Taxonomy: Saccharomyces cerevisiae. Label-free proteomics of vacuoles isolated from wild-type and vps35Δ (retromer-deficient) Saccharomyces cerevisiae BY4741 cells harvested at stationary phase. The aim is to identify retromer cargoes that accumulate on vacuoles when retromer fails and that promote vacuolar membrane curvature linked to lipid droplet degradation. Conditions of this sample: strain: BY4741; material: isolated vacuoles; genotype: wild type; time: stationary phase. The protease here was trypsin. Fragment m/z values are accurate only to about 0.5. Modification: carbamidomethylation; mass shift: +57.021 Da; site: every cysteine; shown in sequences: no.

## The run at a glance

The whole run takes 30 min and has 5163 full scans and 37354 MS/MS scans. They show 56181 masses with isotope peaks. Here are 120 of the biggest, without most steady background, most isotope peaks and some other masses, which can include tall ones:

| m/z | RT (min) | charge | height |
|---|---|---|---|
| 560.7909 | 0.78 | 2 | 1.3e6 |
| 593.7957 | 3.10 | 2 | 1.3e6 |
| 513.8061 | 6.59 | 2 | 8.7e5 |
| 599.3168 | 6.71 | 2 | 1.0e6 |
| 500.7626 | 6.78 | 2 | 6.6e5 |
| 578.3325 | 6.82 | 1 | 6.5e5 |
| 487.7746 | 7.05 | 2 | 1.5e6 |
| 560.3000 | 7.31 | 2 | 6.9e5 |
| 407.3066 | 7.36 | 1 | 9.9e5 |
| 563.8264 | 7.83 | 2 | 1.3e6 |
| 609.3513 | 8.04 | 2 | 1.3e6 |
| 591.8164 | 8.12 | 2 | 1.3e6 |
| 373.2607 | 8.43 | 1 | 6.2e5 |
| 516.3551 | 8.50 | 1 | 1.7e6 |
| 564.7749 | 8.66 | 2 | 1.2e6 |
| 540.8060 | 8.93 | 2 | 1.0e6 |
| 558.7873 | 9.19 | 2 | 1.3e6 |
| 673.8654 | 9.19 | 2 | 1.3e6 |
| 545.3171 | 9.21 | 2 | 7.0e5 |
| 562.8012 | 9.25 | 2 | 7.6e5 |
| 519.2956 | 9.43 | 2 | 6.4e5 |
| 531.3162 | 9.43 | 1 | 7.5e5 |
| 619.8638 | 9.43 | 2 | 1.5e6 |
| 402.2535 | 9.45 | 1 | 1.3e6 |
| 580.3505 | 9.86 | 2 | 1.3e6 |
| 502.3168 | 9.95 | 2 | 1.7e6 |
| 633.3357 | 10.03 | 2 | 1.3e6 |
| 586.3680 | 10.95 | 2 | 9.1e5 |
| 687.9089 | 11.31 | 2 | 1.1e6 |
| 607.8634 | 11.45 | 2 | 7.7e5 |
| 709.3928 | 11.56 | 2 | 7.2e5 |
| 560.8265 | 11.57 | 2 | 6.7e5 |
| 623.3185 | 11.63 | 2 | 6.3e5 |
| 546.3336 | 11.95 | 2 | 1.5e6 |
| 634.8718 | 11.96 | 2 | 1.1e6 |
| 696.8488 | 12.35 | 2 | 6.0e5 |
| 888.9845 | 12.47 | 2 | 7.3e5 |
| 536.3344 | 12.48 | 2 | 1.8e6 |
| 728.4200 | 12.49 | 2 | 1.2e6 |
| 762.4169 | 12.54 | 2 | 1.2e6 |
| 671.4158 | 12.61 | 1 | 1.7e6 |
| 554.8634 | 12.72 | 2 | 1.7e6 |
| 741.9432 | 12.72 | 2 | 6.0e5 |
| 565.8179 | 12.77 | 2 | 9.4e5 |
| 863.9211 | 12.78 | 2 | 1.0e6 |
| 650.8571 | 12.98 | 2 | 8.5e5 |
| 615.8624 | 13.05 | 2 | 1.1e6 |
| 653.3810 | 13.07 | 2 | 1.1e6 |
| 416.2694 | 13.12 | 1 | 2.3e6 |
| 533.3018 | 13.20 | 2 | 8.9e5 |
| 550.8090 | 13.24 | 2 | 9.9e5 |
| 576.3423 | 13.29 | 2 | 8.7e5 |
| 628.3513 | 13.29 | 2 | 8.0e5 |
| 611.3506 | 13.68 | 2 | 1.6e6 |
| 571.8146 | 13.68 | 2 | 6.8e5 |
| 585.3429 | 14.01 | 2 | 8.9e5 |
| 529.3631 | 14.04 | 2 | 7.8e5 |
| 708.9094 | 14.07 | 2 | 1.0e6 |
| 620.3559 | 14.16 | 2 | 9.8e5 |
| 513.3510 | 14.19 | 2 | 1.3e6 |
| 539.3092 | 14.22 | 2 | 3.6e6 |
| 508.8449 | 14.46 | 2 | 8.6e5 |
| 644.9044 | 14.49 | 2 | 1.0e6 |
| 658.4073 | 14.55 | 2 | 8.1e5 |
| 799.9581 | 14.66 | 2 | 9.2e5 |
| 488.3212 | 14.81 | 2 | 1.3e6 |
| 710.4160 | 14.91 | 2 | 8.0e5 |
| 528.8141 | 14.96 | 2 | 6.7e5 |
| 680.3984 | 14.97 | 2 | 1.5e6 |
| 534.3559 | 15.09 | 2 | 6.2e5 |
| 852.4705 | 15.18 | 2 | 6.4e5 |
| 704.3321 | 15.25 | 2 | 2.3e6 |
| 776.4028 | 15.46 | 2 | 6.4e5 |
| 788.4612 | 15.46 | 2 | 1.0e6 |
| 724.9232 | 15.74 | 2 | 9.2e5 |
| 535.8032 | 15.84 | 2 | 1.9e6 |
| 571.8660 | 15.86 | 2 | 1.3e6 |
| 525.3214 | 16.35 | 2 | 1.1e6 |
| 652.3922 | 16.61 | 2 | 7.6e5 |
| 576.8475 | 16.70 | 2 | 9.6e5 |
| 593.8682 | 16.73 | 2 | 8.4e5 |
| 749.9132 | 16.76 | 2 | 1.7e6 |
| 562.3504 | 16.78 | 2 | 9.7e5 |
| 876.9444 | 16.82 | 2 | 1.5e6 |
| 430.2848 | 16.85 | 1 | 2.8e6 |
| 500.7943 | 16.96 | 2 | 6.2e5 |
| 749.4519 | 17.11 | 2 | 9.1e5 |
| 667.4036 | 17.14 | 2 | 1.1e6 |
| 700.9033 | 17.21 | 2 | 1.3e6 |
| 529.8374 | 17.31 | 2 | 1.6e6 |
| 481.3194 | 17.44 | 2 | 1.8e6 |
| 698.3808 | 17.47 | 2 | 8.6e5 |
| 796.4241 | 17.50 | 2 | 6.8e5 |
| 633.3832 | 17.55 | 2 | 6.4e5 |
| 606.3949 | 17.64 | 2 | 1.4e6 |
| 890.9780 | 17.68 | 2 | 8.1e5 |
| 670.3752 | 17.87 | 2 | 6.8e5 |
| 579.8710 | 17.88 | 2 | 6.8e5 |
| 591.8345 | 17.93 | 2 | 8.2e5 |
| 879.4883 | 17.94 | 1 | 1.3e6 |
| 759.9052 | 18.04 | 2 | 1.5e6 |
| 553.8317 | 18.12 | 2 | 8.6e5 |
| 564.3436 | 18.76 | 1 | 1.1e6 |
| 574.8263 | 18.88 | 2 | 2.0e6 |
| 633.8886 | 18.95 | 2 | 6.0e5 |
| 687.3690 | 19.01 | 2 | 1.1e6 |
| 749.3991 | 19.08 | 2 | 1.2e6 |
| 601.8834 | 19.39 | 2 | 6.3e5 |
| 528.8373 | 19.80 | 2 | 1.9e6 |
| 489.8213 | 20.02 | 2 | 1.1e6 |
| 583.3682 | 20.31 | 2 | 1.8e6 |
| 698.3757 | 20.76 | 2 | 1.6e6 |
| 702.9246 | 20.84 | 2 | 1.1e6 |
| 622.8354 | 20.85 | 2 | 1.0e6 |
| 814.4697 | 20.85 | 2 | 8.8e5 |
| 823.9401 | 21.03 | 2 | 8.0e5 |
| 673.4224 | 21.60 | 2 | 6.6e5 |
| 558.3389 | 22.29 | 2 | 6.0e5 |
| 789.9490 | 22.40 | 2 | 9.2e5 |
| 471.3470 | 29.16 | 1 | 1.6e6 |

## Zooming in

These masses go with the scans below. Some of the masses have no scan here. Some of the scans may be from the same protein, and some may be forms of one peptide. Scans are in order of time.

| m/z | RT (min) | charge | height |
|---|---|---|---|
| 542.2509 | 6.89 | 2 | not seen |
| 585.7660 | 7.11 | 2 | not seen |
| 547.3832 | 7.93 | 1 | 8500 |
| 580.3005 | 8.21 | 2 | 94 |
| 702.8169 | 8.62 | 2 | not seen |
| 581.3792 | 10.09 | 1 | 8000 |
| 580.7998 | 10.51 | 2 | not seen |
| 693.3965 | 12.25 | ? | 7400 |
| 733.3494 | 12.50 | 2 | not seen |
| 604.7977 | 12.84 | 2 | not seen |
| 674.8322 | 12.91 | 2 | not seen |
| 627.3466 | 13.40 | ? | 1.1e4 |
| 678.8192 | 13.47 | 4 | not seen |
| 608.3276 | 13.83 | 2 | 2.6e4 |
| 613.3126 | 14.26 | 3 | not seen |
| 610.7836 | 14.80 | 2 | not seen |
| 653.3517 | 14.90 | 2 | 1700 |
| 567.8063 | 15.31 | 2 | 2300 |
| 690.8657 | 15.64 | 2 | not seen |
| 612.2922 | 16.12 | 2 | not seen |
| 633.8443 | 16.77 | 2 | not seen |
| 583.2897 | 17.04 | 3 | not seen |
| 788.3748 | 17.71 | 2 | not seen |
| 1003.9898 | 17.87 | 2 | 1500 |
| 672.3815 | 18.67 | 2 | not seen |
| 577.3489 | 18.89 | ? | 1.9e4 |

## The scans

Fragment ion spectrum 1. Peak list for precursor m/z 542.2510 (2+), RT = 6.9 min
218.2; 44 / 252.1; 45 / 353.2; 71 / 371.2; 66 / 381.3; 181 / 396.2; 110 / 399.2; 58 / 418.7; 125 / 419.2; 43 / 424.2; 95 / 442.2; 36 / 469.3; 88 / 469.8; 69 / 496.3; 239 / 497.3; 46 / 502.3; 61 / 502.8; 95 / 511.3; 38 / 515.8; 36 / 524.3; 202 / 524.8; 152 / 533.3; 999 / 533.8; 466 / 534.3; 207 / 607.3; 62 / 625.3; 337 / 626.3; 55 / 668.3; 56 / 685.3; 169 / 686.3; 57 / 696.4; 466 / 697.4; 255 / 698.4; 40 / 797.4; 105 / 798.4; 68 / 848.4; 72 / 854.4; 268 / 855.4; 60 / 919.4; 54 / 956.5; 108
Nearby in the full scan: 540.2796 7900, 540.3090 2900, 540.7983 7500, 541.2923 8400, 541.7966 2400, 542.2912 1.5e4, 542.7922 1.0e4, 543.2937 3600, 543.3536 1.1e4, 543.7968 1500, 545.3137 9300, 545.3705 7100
Likeliest peptide: QTGTAEDYAK, firm, 99%
Protein: NADPH--cytochrome P450 reductase (NCP1, P16603)
Fragment assignments: 218.2 = y2; 371.2 = b4-NH3; 381.3 = y3; 399.2 = y7^2; 418.7 = y8-H2O^2; 442.2 = b5-NH3; 469.3 = y9-H2O^2; 496.3 = y4; 497.3 = y4 M+1; 533.3 = p-H2O^2; 607.3 = y5-H2O; 625.3 = y5; 626.3 = y5 M+1; 685.3 = b7-H2O; 696.4 = y6; 697.4 = y6 M+1; 797.4 = y7; 798.4 = y7 M+1; 848.4 = b8-H2O; 854.4 = y8; 855.4 = y8 M+1; 919.4 = b9-H2O

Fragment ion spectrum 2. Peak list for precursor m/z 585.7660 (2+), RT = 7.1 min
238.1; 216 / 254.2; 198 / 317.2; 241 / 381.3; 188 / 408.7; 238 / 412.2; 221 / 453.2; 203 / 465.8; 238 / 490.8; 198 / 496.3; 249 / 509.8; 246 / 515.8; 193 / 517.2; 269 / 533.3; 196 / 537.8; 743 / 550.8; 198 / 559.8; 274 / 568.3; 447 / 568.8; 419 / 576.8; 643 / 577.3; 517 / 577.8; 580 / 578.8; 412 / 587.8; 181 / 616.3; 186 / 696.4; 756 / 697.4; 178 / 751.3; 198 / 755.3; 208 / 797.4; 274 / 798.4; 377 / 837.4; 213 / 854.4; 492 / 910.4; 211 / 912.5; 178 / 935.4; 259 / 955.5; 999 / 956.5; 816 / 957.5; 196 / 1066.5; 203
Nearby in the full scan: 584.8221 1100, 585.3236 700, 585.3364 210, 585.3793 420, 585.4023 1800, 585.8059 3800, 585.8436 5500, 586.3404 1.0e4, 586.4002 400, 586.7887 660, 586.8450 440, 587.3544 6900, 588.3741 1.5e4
Against scan 1, this peptide measures about 87.03 Da heavier. Shared peaks include scan 1's y3, y4, y6, y7 and y8.
Likeliest peptide: SQTGTAEDYAK, firm, 99%
Protein: NADPH--cytochrome P450 reductase (NCP1, P16603)
Fragment assignments: 317.2 = b3; 381.3 = y3; 496.3 = y4; 533.3 = y10-H2O^2; 576.8 = p-H2O^2; 696.4 = y6; 697.4 = y6 M+1; 797.4 = y7; 837.4 = y8-NH3; 854.4 = y8; 935.4 = b9-H2O; 955.5 = y9; 1066.5 = y10-NH3

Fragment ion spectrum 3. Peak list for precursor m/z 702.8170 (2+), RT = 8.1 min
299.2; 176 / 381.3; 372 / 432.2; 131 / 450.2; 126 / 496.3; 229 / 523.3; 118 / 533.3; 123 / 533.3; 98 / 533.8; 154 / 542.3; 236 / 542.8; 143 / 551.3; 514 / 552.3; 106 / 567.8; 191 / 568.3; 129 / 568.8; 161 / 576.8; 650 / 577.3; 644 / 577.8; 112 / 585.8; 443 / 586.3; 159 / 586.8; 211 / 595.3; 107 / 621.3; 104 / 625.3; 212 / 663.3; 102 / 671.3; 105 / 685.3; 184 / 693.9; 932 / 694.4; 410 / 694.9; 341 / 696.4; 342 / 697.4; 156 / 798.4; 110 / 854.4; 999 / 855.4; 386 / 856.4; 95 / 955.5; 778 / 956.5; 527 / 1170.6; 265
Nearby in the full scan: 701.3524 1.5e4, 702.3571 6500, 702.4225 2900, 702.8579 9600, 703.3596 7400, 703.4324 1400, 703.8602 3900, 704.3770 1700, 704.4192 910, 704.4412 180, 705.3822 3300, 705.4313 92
Against scan 2, this peptide measures about 234.10 Da heavier. Shared peaks include that scan's y3, y4, y6, y8 and y9. Shifted by that mass: that scan's b3 to 551.3 (b5 here).
Likeliest peptide: YASQTGTAEDYAK, firm, 99%
Protein: NADPH--cytochrome P450 reductase (NCP1, P16603)
Fragment assignments: 381.3 = y3; 432.2 = b4-H2O; 450.2 = b4; 496.3 = y4; 523.3 = a5; 533.3 = b5-H2O; 542.3 = y10^2; 551.3 = b5; 552.3 = b5 M+1; 585.8 = y11^2; 621.3 = y12^2; 625.3 = y5; 693.9 = p-H2O^2; 696.4 = y6; 697.4 = y6 M+1; 854.4 = y8; 855.4 = y8 M+1; 955.5 = y9; 956.5 = y9 M+1; 1170.6 = y11

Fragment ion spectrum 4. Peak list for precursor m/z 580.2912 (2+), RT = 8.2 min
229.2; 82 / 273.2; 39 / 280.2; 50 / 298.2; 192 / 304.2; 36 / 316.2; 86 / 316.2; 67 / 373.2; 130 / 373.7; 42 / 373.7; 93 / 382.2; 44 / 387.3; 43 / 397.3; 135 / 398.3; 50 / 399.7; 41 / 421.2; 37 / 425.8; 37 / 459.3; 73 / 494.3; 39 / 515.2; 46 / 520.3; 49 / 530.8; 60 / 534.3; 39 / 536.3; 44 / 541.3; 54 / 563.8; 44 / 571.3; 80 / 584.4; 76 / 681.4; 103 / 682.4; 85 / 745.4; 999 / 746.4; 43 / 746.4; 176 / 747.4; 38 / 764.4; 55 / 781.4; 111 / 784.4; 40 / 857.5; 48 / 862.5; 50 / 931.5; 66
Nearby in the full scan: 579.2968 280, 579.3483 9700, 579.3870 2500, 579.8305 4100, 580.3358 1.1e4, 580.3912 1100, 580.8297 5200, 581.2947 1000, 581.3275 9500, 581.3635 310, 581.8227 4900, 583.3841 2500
Likeliest peptide: VESVPQM[Oxidation]TPR, firm, 99%
Protein: NADPH--cytochrome P450 reductase (NCP1, P16603)
Fragment assignments: 229.2 = b2; 298.2 = b3-H2O; 316.2 = b3; 373.2 = y3; 387.3 = a4; 397.3 = b4-H2O; 494.3 = b5-H2O; 520.3 = y4; 530.8 = y9^2; 571.3 = p-H2O^2; 745.4 = y6; 746.4 = y6 M+1; 931.5 = y8

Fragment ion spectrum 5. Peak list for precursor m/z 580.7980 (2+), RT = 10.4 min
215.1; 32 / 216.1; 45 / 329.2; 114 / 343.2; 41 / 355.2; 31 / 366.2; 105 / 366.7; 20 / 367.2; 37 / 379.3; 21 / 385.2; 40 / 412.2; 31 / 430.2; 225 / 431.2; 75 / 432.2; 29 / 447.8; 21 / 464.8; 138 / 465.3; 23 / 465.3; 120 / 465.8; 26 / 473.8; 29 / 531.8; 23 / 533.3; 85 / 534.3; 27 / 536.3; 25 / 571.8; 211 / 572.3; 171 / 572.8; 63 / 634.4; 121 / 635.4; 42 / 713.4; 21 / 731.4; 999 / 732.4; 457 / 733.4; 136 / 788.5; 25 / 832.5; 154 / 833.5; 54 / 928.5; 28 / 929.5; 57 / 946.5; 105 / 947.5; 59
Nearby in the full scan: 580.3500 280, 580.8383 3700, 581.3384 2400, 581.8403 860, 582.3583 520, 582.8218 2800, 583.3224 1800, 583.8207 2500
Likeliest peptide: DVNTPTSAISR, firm, 99%
Protein: 1,3-beta-glucanosyltransferase GAS5 (GAS5, Q08193)
Fragment assignments: 215.1 = b2; 329.2 = b3; 366.2 = y7^2; 412.2 = b4-H2O; 430.2 = b4; 431.2 = b4 M+1; 464.8 = y9-H2O^2; 473.8 = y9^2; 533.3 = y5; 534.3 = y5 M+1; 571.8 = p-H2O^2; 634.4 = y6; 635.4 = y6 M+1; 713.4 = y7-H2O; 731.4 = y7; 732.4 = y7 M+1; 832.5 = y8; 833.5 = y8 M+1; 928.5 = y9-H2O; 929.5 = y9-NH3; 946.5 = y9; 947.5 = y9 M+1

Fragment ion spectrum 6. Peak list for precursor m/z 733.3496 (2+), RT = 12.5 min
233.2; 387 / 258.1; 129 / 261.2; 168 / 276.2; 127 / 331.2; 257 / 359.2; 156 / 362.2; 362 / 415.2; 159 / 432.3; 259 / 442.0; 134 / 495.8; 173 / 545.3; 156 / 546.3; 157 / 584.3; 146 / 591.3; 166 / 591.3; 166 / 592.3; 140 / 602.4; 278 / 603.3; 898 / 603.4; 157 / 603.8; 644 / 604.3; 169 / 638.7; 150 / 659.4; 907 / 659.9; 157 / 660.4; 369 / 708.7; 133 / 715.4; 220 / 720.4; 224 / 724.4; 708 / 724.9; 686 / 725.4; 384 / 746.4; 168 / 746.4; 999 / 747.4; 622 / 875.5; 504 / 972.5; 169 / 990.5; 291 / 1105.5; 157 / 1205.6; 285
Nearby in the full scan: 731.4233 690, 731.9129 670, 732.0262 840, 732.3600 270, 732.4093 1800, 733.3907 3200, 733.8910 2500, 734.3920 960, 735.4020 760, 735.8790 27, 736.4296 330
Likeliest peptide: FLTNDESGGLREQ, firm, 99%
Protein: Putative oligopeptide transporter YGL114W (YGL114W, P53134)
Fragment assignments: 233.2 = a2; 258.1 = y2-H2O; 261.2 = b2; 276.2 = y2; 362.2 = b3; 415.2 = y3-NH3; 432.3 = y3; 495.8 = y9^2; 545.3 = y4; 584.3 = y5-H2O; 591.3 = b5; 602.4 = y5; 603.3 = y11^2; 659.4 = y6; 659.9 = y12^2; 720.4 = b6; 724.4 = p-H2O^2; 746.4 = y7; 747.4 = y7 M+1; 875.5 = y8; 972.5 = y9-H2O; 990.5 = y9; 1205.6 = y11

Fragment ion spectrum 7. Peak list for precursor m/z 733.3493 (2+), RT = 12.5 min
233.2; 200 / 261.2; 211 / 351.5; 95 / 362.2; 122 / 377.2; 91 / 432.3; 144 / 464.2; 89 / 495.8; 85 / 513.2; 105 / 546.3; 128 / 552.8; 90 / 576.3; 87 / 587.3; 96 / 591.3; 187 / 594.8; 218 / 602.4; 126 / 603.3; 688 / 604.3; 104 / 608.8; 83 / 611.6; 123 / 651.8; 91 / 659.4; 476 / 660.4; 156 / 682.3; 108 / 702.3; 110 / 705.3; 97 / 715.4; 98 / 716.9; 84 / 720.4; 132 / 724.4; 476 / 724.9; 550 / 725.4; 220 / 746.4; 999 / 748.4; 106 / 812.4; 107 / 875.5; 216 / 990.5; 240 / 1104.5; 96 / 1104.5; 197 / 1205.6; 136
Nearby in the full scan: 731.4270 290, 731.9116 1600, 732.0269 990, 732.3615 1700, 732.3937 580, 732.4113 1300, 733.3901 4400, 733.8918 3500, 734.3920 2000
Same precursor as scan 6 and at about the same time. The peaks in common include that scan's y5, y6, y7, y8, y9, y9^2, y11 and y11^2.
Likeliest peptide: FLTNDESGGLREQ, firm, 99%
Protein: Putative oligopeptide transporter YGL114W (YGL114W, P53134)
Fragment assignments: 233.2 = a2; 261.2 = b2; 362.2 = b3; 432.3 = y3; 495.8 = y9^2; 552.8 = y10^2; 591.3 = b5; 602.4 = y5; 603.3 = y11^2; 659.4 = y6; 660.4 = y6 M+1; 702.3 = b6-H2O; 720.4 = b6; 724.4 = p-H2O^2; 746.4 = y7; 875.5 = y8; 990.5 = y9; 1104.5 = y10; 1205.6 = y11

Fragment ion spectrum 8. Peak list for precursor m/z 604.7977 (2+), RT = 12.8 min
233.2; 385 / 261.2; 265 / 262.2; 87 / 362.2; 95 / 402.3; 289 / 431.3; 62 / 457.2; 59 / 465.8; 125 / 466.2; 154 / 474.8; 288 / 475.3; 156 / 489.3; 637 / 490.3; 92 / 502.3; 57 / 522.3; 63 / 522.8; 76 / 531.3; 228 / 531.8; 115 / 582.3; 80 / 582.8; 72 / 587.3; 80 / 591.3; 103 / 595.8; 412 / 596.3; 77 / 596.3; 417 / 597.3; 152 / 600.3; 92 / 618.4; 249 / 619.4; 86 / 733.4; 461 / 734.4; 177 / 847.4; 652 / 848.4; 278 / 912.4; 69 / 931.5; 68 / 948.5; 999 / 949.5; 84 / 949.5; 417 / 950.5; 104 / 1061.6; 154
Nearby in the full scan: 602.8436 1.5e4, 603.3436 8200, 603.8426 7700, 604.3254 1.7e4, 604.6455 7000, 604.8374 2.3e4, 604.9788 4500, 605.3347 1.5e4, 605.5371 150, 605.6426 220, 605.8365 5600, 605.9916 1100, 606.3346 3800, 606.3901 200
Against scan 7, the neutral mass is about 257.10 Da lighter. The peaks in common include that scan's b2, b3 and b5. Moved by the same mass: scan 7's y6 to 402.3 (y4 here), y7 to 489.3 (y5 here), y8 to 618.4 (y6 here), y9 to 733.4 (y7 here), y10 to 847.4 (y8 here).
Likeliest peptide: FLTNDESGGLR, firm, 99%
Protein: Putative oligopeptide transporter YGL114W (YGL114W, P53134)
Fragment assignments: 233.2 = a2; 261.2 = b2; 362.2 = b3; 402.3 = y4; 465.8 = y9-H2O^2; 474.8 = y9^2; 489.3 = y5; 490.3 = y5 M+1; 522.3 = y10-H2O^2; 531.3 = y10^2; 591.3 = b5; 595.8 = p-H2O^2; 600.3 = y6-H2O; 618.4 = y6; 619.4 = y6 M+1; 733.4 = y7; 734.4 = y7 M+1; 847.4 = y8; 848.4 = y8 M+1; 931.5 = y9-NH3; 948.5 = y9; 949.5 = y9 M+1; 1061.6 = y10

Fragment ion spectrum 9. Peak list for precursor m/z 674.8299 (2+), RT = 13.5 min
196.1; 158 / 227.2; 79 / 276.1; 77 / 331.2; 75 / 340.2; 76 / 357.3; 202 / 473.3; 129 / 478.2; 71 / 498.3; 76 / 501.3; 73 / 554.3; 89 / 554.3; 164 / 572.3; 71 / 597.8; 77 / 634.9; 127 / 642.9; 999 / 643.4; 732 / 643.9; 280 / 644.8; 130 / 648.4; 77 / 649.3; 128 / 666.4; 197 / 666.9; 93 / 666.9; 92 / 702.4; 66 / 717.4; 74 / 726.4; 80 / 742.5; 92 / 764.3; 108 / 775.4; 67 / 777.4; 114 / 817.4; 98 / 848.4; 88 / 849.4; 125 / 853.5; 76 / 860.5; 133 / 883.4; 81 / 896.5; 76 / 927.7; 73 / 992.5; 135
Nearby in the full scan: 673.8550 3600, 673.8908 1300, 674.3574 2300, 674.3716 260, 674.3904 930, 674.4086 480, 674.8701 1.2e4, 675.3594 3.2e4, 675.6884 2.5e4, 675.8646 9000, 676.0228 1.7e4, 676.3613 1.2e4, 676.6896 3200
Likeliest peptide: KLDGSFEM[Oxidation]VVAH, firm, 99%
Protein: NADPH--cytochrome P450 reductase (NCP1, P16603)
Fragment assignments: 227.2 = y2; 340.2 = b3-NH3; 357.3 = b3; 473.3 = a5; 501.3 = b5; 554.3 = y5-H2O or y10^2; 572.3 = y5; 648.4 = b6; 777.4 = b7; 848.4 = y7; 896.5 = a8; 992.5 = y9

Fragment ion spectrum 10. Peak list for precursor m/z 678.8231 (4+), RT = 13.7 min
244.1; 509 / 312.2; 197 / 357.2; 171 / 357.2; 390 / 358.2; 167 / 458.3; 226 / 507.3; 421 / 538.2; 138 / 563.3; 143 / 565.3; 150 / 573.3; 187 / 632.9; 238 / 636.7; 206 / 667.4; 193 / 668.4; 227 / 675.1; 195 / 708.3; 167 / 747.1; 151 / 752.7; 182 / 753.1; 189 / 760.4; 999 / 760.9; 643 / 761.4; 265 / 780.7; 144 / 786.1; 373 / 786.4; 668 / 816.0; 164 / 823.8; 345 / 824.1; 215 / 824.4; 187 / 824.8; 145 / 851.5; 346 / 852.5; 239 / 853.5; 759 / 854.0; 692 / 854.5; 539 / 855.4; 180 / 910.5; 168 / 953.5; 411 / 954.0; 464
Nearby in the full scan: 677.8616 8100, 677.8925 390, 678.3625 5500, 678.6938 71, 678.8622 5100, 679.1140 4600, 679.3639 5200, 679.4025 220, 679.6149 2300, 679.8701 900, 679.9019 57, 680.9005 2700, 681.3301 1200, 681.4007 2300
Likeliest peptide: NEITDSM[Oxidation]SLGEPSAHYLPSHQLNR, firm, 99%
Protein: NADPH--cytochrome P450 reductase (NCP1, P16603)
Fragment assignments: 244.1 = b2; 357.2 = b3; 458.3 = b4; 507.3 = y13^3; 573.3 = b5; 632.9 = y10^2; 667.4 = y5; 668.4 = y11^2; 752.7 = y20^3; 760.4 = y13^2; 786.4 = y21^3; 816.0 = y14-H2O^2; 823.8 = y22^3; 851.5 = y7; 852.5 = y7 M+1; 853.5 = y15^2; 953.5 = y17^2

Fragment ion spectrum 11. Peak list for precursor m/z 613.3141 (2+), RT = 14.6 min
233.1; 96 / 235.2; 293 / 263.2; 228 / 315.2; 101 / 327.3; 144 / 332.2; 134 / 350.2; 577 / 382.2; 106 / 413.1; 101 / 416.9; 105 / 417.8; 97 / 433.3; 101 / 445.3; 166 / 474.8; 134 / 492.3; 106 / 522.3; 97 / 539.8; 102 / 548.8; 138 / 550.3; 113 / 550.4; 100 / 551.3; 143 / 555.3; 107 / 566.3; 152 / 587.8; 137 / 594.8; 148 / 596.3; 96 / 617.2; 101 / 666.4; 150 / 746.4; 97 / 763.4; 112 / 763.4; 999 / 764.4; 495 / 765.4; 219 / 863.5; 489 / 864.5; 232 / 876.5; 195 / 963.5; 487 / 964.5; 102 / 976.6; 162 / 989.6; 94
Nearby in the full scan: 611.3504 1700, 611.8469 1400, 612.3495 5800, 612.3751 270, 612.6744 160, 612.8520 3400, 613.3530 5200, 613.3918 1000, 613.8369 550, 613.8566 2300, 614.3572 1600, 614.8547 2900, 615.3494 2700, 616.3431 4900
Likeliest peptide: VYSIPSEQFR, good, 90%
Protein: Putative oligopeptide transporter YGL114W (YGL114W, P53134)
Fragment assignments: 235.2 = a2; 263.2 = b2; 332.2 = b3-H2O; 350.2 = b3; 382.2 = y6^2; 433.3 = y3-NH3; 445.3 = b4-H2O; 666.4 = y5; 746.4 = y6-NH3; 763.4 = y6; 764.4 = y6 M+1; 876.5 = y7; 963.5 = y8; 964.5 = y8 M+1

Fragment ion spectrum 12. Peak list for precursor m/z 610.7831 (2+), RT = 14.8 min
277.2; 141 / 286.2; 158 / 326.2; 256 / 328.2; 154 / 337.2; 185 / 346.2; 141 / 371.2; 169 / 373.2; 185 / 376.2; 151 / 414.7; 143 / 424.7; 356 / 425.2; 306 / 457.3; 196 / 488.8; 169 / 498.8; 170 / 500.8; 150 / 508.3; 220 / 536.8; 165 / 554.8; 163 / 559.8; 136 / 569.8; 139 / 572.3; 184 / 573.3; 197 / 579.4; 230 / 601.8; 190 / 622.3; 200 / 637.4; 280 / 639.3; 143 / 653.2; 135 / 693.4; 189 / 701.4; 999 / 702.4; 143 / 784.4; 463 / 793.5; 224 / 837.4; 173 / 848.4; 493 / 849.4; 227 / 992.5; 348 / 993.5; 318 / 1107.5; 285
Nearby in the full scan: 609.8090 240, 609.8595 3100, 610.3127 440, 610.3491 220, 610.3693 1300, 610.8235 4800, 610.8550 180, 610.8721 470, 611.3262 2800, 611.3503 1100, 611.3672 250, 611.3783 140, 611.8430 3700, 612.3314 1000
Relative to scan 9, the neutral mass is about 128.09 Da lighter. The peaks in common include scan 9's y5, y7 and y9. Shifted by that mass: that scan's b5 to 373.2 (b4 here).
Likeliest peptide: LDGSFEM[Oxidation]VVAH, firm, 99%
Protein: NADPH--cytochrome P450 reductase (NCP1, P16603)
Fragment assignments: 286.2 = b3; 326.2 = y3; 373.2 = b4; 424.7 = y7^2; 425.2 = y4; 572.3 = y5; 601.8 = p-H2O^2; 701.4 = y6; 702.4 = y6 M+1; 848.4 = y7; 849.4 = y7 M+1; 992.5 = y9; 1107.5 = y10

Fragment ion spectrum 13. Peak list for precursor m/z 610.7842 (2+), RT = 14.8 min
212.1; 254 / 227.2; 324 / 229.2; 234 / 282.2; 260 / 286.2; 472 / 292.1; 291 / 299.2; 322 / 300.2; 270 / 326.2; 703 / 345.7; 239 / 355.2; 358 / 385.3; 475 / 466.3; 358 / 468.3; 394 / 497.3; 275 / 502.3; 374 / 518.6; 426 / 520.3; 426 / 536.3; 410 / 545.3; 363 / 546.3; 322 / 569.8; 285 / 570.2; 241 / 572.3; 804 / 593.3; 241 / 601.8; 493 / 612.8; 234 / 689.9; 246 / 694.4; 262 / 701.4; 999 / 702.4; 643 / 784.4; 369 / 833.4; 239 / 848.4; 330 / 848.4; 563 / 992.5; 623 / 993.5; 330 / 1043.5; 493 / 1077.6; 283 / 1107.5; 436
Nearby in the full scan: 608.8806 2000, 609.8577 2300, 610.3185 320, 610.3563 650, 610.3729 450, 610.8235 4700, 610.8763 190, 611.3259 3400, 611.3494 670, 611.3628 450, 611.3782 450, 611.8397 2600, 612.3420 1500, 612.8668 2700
The same precursor as scan 12 and at about the same time. Shared peaks include scan 12's b3, y3, y5, y6, y7, y9 and y10.
Likeliest peptide: LDGSFEM[Oxidation]VVAH, firm, 99%
Protein: NADPH--cytochrome P450 reductase (NCP1, P16603)
Fragment assignments: 212.1 = b2-NH3; 227.2 = y2; 229.2 = b2; 286.2 = b3; 326.2 = y3; 355.2 = b4-H2O; 468.3 = y8^2; 502.3 = b5-H2O; 520.3 = b5; 572.3 = y5; 601.8 = p-H2O^2; 701.4 = y6; 848.4 = y7; 992.5 = y9; 993.5 = y9 M+1; 1107.5 = y10

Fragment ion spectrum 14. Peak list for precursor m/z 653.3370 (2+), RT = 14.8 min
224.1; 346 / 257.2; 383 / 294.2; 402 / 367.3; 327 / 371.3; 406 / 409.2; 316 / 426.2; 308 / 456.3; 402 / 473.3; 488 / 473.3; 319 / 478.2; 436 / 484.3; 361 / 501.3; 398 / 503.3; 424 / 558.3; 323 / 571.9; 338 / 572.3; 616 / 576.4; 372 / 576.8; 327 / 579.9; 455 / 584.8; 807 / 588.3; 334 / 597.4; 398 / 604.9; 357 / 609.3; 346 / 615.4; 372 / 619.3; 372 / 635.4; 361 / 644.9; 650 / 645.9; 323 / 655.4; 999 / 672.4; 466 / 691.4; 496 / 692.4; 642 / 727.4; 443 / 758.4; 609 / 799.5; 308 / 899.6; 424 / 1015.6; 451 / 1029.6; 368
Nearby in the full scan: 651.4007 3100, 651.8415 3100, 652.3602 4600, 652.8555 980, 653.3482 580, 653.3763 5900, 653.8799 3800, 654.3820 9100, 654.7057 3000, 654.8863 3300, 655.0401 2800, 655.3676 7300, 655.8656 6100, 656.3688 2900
Likeliest peptide: EKLPFPSGSATAT, fair, 80%
Protein: Putative oligopeptide transporter YGL114W (YGL114W, P53134), if the peptide is right
Fragment assignments: 371.3 = b3; 597.4 = b5-H2O; 615.4 = b5; 691.4 = y8; 799.5 = b7

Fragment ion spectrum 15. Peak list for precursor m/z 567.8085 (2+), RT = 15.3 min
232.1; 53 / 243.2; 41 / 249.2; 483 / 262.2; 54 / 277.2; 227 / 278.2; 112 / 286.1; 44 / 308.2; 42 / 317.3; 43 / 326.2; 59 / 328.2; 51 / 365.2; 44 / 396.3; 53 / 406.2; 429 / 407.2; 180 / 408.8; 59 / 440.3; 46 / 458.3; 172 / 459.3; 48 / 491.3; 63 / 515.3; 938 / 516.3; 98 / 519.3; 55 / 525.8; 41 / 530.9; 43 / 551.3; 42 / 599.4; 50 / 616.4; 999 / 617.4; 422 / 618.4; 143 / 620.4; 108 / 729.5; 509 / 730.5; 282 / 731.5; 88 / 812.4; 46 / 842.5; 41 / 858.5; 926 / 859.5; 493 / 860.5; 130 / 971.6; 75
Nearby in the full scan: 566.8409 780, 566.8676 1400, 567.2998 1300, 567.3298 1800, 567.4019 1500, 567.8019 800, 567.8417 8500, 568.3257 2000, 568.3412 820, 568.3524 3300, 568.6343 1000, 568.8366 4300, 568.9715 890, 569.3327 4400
Likeliest peptide: YLEITGPVSR, firm, 99%
Protein: NADPH--cytochrome P450 reductase (NCP1, P16603)
Fragment assignments: 249.2 = a2; 262.2 = y2; 277.2 = b2; 365.2 = y7^2; 406.2 = b3; 440.3 = y4-H2O; 458.3 = y4; 459.3 = y4 M+1; 491.3 = a4; 515.3 = y5; 516.3 = y5 M+1; 519.3 = b4; 599.4 = y6-NH3; 616.4 = y6; 617.4 = y6 M+1; 620.4 = b5; 729.5 = y7; 730.5 = y7 M+1; 858.5 = y8; 859.5 = y8 M+1; 971.6 = y9

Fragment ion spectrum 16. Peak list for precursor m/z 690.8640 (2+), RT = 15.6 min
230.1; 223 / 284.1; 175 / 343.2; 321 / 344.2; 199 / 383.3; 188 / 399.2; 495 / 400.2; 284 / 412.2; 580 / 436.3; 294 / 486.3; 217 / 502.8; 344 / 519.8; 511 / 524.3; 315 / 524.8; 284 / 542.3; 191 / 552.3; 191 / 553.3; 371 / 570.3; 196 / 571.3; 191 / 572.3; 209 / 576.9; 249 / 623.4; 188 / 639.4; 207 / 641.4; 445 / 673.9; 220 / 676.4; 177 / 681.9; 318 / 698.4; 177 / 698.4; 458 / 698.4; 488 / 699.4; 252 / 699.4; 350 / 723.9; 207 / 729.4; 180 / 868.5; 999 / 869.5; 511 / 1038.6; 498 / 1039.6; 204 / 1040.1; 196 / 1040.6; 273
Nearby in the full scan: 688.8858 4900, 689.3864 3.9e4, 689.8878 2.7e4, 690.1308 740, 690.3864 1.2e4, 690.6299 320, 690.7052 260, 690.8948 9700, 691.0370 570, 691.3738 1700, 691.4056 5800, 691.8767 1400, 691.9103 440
Likeliest peptide: NDIGLGIGEISHR, firm, 99%
Protein: Phosphoserine aminotransferase (SER1, P33330)
Fragment assignments: 230.1 = b2; 343.2 = b3; 383.3 = b4-NH3; 399.2 = y3; 400.2 = b4; 519.8 = y10^2; 542.3 = a6; 552.3 = b6-H2O; 553.3 = b6-NH3; 570.3 = b6; 623.4 = y5-H2O; 641.4 = y5; 681.9 = p-H2O^2; 698.4 = y6; 699.4 = y6 M+1; 868.5 = y8; 1038.6 = y10; 1039.6 = y10 M+1

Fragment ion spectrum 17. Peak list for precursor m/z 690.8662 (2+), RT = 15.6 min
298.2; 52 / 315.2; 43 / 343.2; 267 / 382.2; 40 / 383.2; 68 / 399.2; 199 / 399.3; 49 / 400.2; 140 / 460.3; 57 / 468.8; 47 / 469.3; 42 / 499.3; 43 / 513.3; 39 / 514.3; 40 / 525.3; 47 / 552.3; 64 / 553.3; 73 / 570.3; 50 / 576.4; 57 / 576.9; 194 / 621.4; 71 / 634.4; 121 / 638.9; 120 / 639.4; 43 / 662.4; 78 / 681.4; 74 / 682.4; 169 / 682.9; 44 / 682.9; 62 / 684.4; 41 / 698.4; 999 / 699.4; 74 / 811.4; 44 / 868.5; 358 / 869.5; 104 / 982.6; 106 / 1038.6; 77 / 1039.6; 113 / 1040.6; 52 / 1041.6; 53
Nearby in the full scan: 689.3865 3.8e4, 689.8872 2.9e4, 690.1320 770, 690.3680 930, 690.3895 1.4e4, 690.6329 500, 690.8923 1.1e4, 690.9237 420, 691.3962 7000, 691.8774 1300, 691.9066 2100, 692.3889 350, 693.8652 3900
The same precursor as scan 16 and at about the same time. The peaks in common include that scan's b3, b4, b6, y3, y6, y8 and y10.
Likeliest peptide: NDIGLGIGEISHR, firm, 99%
Protein: Phosphoserine aminotransferase (SER1, P33330)
Fragment assignments: 315.2 = a3; 343.2 = b3; 383.2 = b4-NH3; 399.2 = y3; 400.2 = b4; 513.3 = b5; 552.3 = b6-H2O; 553.3 = b6-NH3; 570.3 = b6; 576.4 = y11^2; 681.4 = y6-NH3; 698.4 = y6; 699.4 = y6 M+1; 811.4 = y7; 868.5 = y8; 869.5 = b9; 982.6 = b10; 1038.6 = y10; 1041.6 = a11

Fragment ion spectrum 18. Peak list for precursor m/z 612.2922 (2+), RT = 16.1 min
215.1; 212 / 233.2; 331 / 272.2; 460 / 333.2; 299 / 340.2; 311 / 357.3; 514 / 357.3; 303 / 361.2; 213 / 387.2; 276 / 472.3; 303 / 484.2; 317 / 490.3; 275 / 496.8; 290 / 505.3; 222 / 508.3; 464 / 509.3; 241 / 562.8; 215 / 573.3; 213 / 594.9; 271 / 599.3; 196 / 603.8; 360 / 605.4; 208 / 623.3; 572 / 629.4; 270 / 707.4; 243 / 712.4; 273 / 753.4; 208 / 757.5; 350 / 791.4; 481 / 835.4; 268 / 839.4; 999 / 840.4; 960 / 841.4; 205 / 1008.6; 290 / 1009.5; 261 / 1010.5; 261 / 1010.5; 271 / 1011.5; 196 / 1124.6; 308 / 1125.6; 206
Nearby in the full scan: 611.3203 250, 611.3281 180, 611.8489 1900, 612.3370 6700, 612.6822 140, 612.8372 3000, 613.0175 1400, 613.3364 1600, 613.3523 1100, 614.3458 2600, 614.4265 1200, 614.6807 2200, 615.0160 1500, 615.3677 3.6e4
Likeliest peptide: VDGLSEDFKVD, firm, 99%
Protein: GTP-binding protein GTR2 (GTR2, P53290)
Fragment assignments: 215.1 = b2; 233.2 = y2; 272.2 = b3; 357.3 = a4; 361.2 = y3; 472.3 = b5; 490.3 = y4-H2O; 505.3 = y9^2; 508.3 = y4; 562.8 = y10^2; 573.3 = a6; 605.4 = y5-H2O; 623.3 = y5; 835.4 = a8; 839.4 = y7; 1009.5 = y9; 1124.6 = y10; 1125.6 = y10 M+1

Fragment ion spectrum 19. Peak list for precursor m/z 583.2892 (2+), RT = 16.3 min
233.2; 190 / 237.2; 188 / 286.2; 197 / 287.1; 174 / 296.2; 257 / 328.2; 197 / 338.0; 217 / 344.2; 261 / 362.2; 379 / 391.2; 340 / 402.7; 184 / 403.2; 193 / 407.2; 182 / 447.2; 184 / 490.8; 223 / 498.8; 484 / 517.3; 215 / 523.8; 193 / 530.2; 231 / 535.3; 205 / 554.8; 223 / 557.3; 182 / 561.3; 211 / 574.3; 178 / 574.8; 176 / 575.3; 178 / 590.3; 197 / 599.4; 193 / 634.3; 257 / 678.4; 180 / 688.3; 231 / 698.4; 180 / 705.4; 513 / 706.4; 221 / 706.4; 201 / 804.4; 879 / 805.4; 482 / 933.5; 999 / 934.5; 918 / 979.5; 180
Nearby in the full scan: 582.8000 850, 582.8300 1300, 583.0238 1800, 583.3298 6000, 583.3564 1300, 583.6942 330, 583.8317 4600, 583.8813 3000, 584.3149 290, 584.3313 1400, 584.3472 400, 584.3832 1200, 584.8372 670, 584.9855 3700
Likeliest peptide: DKDQFAVEIT, firm, 99%
Protein: NADPH--cytochrome P450 reductase (NCP1, P16603)
Fragment assignments: 233.2 = y2; 344.2 = y3-H2O; 362.2 = y3; 402.7 = b7^2; 523.8 = b9^2; 574.3 = p-H2O^2; 634.3 = b5; 688.3 = b6-NH3; 705.4 = b6; 706.4 = b6 M+1; 804.4 = b7; 805.4 = b7 M+1; 933.5 = b8

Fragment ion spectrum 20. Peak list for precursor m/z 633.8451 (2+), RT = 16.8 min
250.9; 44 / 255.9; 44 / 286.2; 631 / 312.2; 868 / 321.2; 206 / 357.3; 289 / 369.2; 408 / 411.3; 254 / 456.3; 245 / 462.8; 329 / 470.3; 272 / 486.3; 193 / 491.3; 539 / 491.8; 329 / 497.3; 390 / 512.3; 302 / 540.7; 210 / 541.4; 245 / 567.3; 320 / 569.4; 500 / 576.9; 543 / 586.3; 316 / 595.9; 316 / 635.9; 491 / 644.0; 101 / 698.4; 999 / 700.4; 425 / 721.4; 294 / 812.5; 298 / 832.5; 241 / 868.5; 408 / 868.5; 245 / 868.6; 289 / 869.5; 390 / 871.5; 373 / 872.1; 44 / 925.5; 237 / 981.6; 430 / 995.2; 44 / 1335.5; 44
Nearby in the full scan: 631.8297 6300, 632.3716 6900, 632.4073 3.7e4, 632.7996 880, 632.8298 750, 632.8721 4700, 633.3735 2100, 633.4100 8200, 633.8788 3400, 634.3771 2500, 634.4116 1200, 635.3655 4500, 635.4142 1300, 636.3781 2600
Relative to scan 16, this peptide measures about 114.04 Da lighter. The peaks in common include scan 16's y6 and y8. Shifted by that mass: that scan's b4 to 286.2 (b3 here), b6 to 456.3 (b5 here).
Likeliest peptide: DIGLGIGEISHR, firm, 98%
Protein: Phosphoserine aminotransferase (SER1, P33330)
Fragment assignments: 286.2 = b3; 312.2 = y2; 456.3 = b5; 491.3 = y9^2; 512.3 = y4; 541.4 = a6; 569.4 = b6; 698.4 = y6; 868.5 = y8; 981.6 = y9

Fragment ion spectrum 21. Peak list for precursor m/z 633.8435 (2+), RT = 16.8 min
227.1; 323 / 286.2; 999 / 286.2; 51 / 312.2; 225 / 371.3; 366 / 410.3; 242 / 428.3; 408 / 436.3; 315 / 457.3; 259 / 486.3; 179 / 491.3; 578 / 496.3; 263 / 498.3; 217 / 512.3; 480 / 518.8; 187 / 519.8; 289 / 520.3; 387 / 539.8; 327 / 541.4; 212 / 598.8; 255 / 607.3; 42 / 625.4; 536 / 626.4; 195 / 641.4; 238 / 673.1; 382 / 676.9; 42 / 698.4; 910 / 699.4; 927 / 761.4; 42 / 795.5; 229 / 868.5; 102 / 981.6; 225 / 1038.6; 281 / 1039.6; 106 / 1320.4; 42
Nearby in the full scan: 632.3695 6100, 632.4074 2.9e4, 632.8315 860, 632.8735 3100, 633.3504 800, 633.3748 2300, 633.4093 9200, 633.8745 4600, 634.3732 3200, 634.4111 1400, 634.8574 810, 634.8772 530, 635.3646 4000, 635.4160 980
The same precursor as scan 20 and at about the same time. Recurring here: that scan's b3, y2, y4, y6, y9 and y9^2.
Likeliest peptide: DIGLGIGEISHR, firm, 99%
Protein: Phosphoserine aminotransferase (SER1, P33330)
Fragment assignments: 286.2 = b3; 312.2 = y2; 371.3 = a4; 428.3 = a5; 491.3 = y9^2; 512.3 = y4; 519.8 = y10^2; 541.4 = a6; 626.4 = b7; 641.4 = y5; 698.4 = y6; 868.5 = y8 or b9; 981.6 = y9; 1038.6 = y10; 1039.6 = y10 M+1

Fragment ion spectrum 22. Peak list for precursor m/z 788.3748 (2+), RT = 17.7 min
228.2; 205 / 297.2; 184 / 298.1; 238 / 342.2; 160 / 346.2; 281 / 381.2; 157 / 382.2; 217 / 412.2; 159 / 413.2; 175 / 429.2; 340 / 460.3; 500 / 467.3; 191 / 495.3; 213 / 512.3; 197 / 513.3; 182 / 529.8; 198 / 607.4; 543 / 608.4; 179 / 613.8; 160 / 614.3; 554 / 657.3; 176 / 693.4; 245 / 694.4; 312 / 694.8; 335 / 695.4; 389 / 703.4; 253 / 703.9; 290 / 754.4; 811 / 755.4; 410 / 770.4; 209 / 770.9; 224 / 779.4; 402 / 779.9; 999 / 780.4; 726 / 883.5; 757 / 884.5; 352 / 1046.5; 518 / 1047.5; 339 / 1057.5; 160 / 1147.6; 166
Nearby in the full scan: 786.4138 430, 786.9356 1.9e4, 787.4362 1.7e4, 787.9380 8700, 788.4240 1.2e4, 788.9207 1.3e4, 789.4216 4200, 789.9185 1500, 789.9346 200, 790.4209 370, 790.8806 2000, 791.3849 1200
Likeliest peptide: GLGNSTYEFFNGAAK, firm, 99%
Protein: NADPH--cytochrome P450 reductase (NCP1, P16603)
Fragment assignments: 228.2 = b3; 342.2 = b4; 346.2 = y4; 412.2 = b5-NH3; 429.2 = b5; 460.3 = y5; 512.3 = b6-H2O; 607.4 = y6; 608.4 = y6 M+1; 693.4 = b7; 703.4 = y13^2; 754.4 = y7; 755.4 = y7 M+1; 779.4 = p-H2O^2; 883.5 = y8; 884.5 = y8 M+1; 1046.5 = y9; 1047.5 = y9 M+1; 1147.6 = y10

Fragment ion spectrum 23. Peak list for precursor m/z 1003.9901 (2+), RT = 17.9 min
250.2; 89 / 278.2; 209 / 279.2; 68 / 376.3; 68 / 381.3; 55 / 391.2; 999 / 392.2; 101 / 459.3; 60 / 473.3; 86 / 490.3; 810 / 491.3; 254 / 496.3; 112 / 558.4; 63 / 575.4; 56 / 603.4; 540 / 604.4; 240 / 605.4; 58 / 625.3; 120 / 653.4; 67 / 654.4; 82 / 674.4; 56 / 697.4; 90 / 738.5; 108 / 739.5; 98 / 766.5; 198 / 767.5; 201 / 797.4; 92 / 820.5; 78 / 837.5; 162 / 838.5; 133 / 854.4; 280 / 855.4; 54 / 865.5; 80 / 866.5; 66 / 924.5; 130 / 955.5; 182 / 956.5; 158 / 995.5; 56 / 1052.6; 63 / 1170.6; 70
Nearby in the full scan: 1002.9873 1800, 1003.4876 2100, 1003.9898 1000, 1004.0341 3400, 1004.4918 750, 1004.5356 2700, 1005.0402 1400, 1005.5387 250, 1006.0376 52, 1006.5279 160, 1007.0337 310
Compared with scan 3, this peptide measures about 602.35 Da heavier. Recurring here: that scan's y3, y4, y5, y8, y9 and y11. Shifted by that mass: that scan's b4 to 1052.6 (b9 here).
Likeliest peptide: NYLVLYASQTGTAEDYAK, firm, 99%
Protein: NADPH--cytochrome P450 reductase (NCP1, P16603)
Fragment assignments: 250.2 = a2; 278.2 = b2; 381.3 = y3; 391.2 = b3; 392.2 = b3 M+1; 473.3 = b4-NH3; 490.3 = b4; 491.3 = b4 M+1; 496.3 = y4; 575.4 = a5; 603.4 = b5; 604.4 = b5 M+1; 625.3 = y5; 738.5 = a6; 766.5 = b6; 797.4 = y7; 820.5 = b7-NH3; 837.5 = b7; 854.4 = y8; 855.4 = y8 M+1; 865.5 = y16^2; 924.5 = b8; 955.5 = y9; 1052.6 = b9; 1170.6 = y11

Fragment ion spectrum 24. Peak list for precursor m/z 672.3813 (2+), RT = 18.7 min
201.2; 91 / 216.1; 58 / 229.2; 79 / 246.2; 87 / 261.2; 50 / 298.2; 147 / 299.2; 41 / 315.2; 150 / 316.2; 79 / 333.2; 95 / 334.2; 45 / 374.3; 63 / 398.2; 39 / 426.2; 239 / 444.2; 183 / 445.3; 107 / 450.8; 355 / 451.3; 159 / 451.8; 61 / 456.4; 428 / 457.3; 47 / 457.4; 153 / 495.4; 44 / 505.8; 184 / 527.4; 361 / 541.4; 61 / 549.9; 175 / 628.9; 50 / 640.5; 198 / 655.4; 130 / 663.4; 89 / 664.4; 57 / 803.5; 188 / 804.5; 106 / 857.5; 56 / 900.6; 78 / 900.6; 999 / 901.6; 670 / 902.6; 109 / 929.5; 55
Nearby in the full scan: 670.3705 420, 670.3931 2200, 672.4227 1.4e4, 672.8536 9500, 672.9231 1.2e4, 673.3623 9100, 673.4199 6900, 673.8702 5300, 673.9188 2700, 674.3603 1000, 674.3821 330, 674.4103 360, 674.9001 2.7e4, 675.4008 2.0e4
Likeliest peptide: DLSQPYIAPIVK, firm, 99%
Protein: NADPH--cytochrome P450 reductase (NCP1, P16603)
Fragment assignments: 201.2 = a2; 246.2 = y2; 298.2 = b3-H2O; 316.2 = b3; 426.2 = b4-H2O; 444.2 = b4; 450.8 = y8^2; 456.4 = y4; 457.3 = y4 M+1; 527.4 = y5; 541.4 = b5; 640.5 = y6; 663.4 = p-H2O^2; 803.5 = y7; 804.5 = y7 M+1; 900.6 = y8; 901.6 = y8 M+1

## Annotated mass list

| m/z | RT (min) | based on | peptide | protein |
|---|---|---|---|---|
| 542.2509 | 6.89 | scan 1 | QTGTAEDYAK | NCP1 |
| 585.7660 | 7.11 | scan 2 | SQTGTAEDYAK | NCP1 |
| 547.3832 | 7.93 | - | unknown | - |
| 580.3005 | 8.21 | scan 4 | VESVPQM[Oxidation]TPR | NCP1 |
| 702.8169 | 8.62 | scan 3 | YASQTGTAEDYAK | NCP1 |
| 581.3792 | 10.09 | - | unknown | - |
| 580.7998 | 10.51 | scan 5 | DVNTPTSAISR | GAS5 |
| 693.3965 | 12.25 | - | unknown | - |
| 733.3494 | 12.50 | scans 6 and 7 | FLTNDESGGLREQ | YGL114W |
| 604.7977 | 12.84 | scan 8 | FLTNDESGGLR | YGL114W |
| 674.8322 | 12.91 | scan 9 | KLDGSFEM[Oxidation]VVAH | NCP1 |
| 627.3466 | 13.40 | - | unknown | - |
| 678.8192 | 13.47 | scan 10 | NEITDSM[Oxidation]SLGEPSAHYLPSHQLNR | NCP1 |
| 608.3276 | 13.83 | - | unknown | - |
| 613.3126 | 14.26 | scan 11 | VYSIPSEQFR | YGL114W |
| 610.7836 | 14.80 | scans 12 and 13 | LDGSFEM[Oxidation]VVAH | NCP1 |
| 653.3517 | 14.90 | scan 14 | EKLPFPSGSATAT (uncertain) | YGL114W, if the peptide is right |
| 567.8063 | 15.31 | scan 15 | YLEITGPVSR | NCP1 |
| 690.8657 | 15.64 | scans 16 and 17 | NDIGLGIGEISHR | SER1 |
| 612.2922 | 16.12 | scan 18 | VDGLSEDFKVD | GTR2 |
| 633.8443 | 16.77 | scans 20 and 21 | DIGLGIGEISHR | SER1 |
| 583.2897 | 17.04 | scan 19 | DKDQFAVEIT | NCP1 |
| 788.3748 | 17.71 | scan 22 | GLGNSTYEFFNGAAK | NCP1 |
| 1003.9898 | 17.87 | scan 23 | NYLVLYASQTGTAEDYAK | NCP1 |
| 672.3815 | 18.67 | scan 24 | DLSQPYIAPIVK | NCP1 |
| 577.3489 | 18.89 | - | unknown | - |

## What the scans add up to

- Scans 1, 2, 3, 4, 9, 10, 12, 13, 15, 19, 22, 23 and 24: 12 peptides of NADPH--cytochrome P450 reductase (NCP1, P16603). These scans cover residues 60-77, 151-165, 230-253, 264-275, 359-368, 393-402, 430-439 and 598-609 of its 691 residues.
- Scans 6, 7, 8 and 11: 3 peptides of Putative oligopeptide transporter YGL114W (YGL114W, P53134). These scans cover residues 116-128 and 588-597 of its 725 residues. Scan 14 may belong here too.
- Scans 16, 17, 20 and 21: 2 peptides of Phosphoserine aminotransferase (SER1, P33330). These scans cover residues 34-46 of its 395 residues.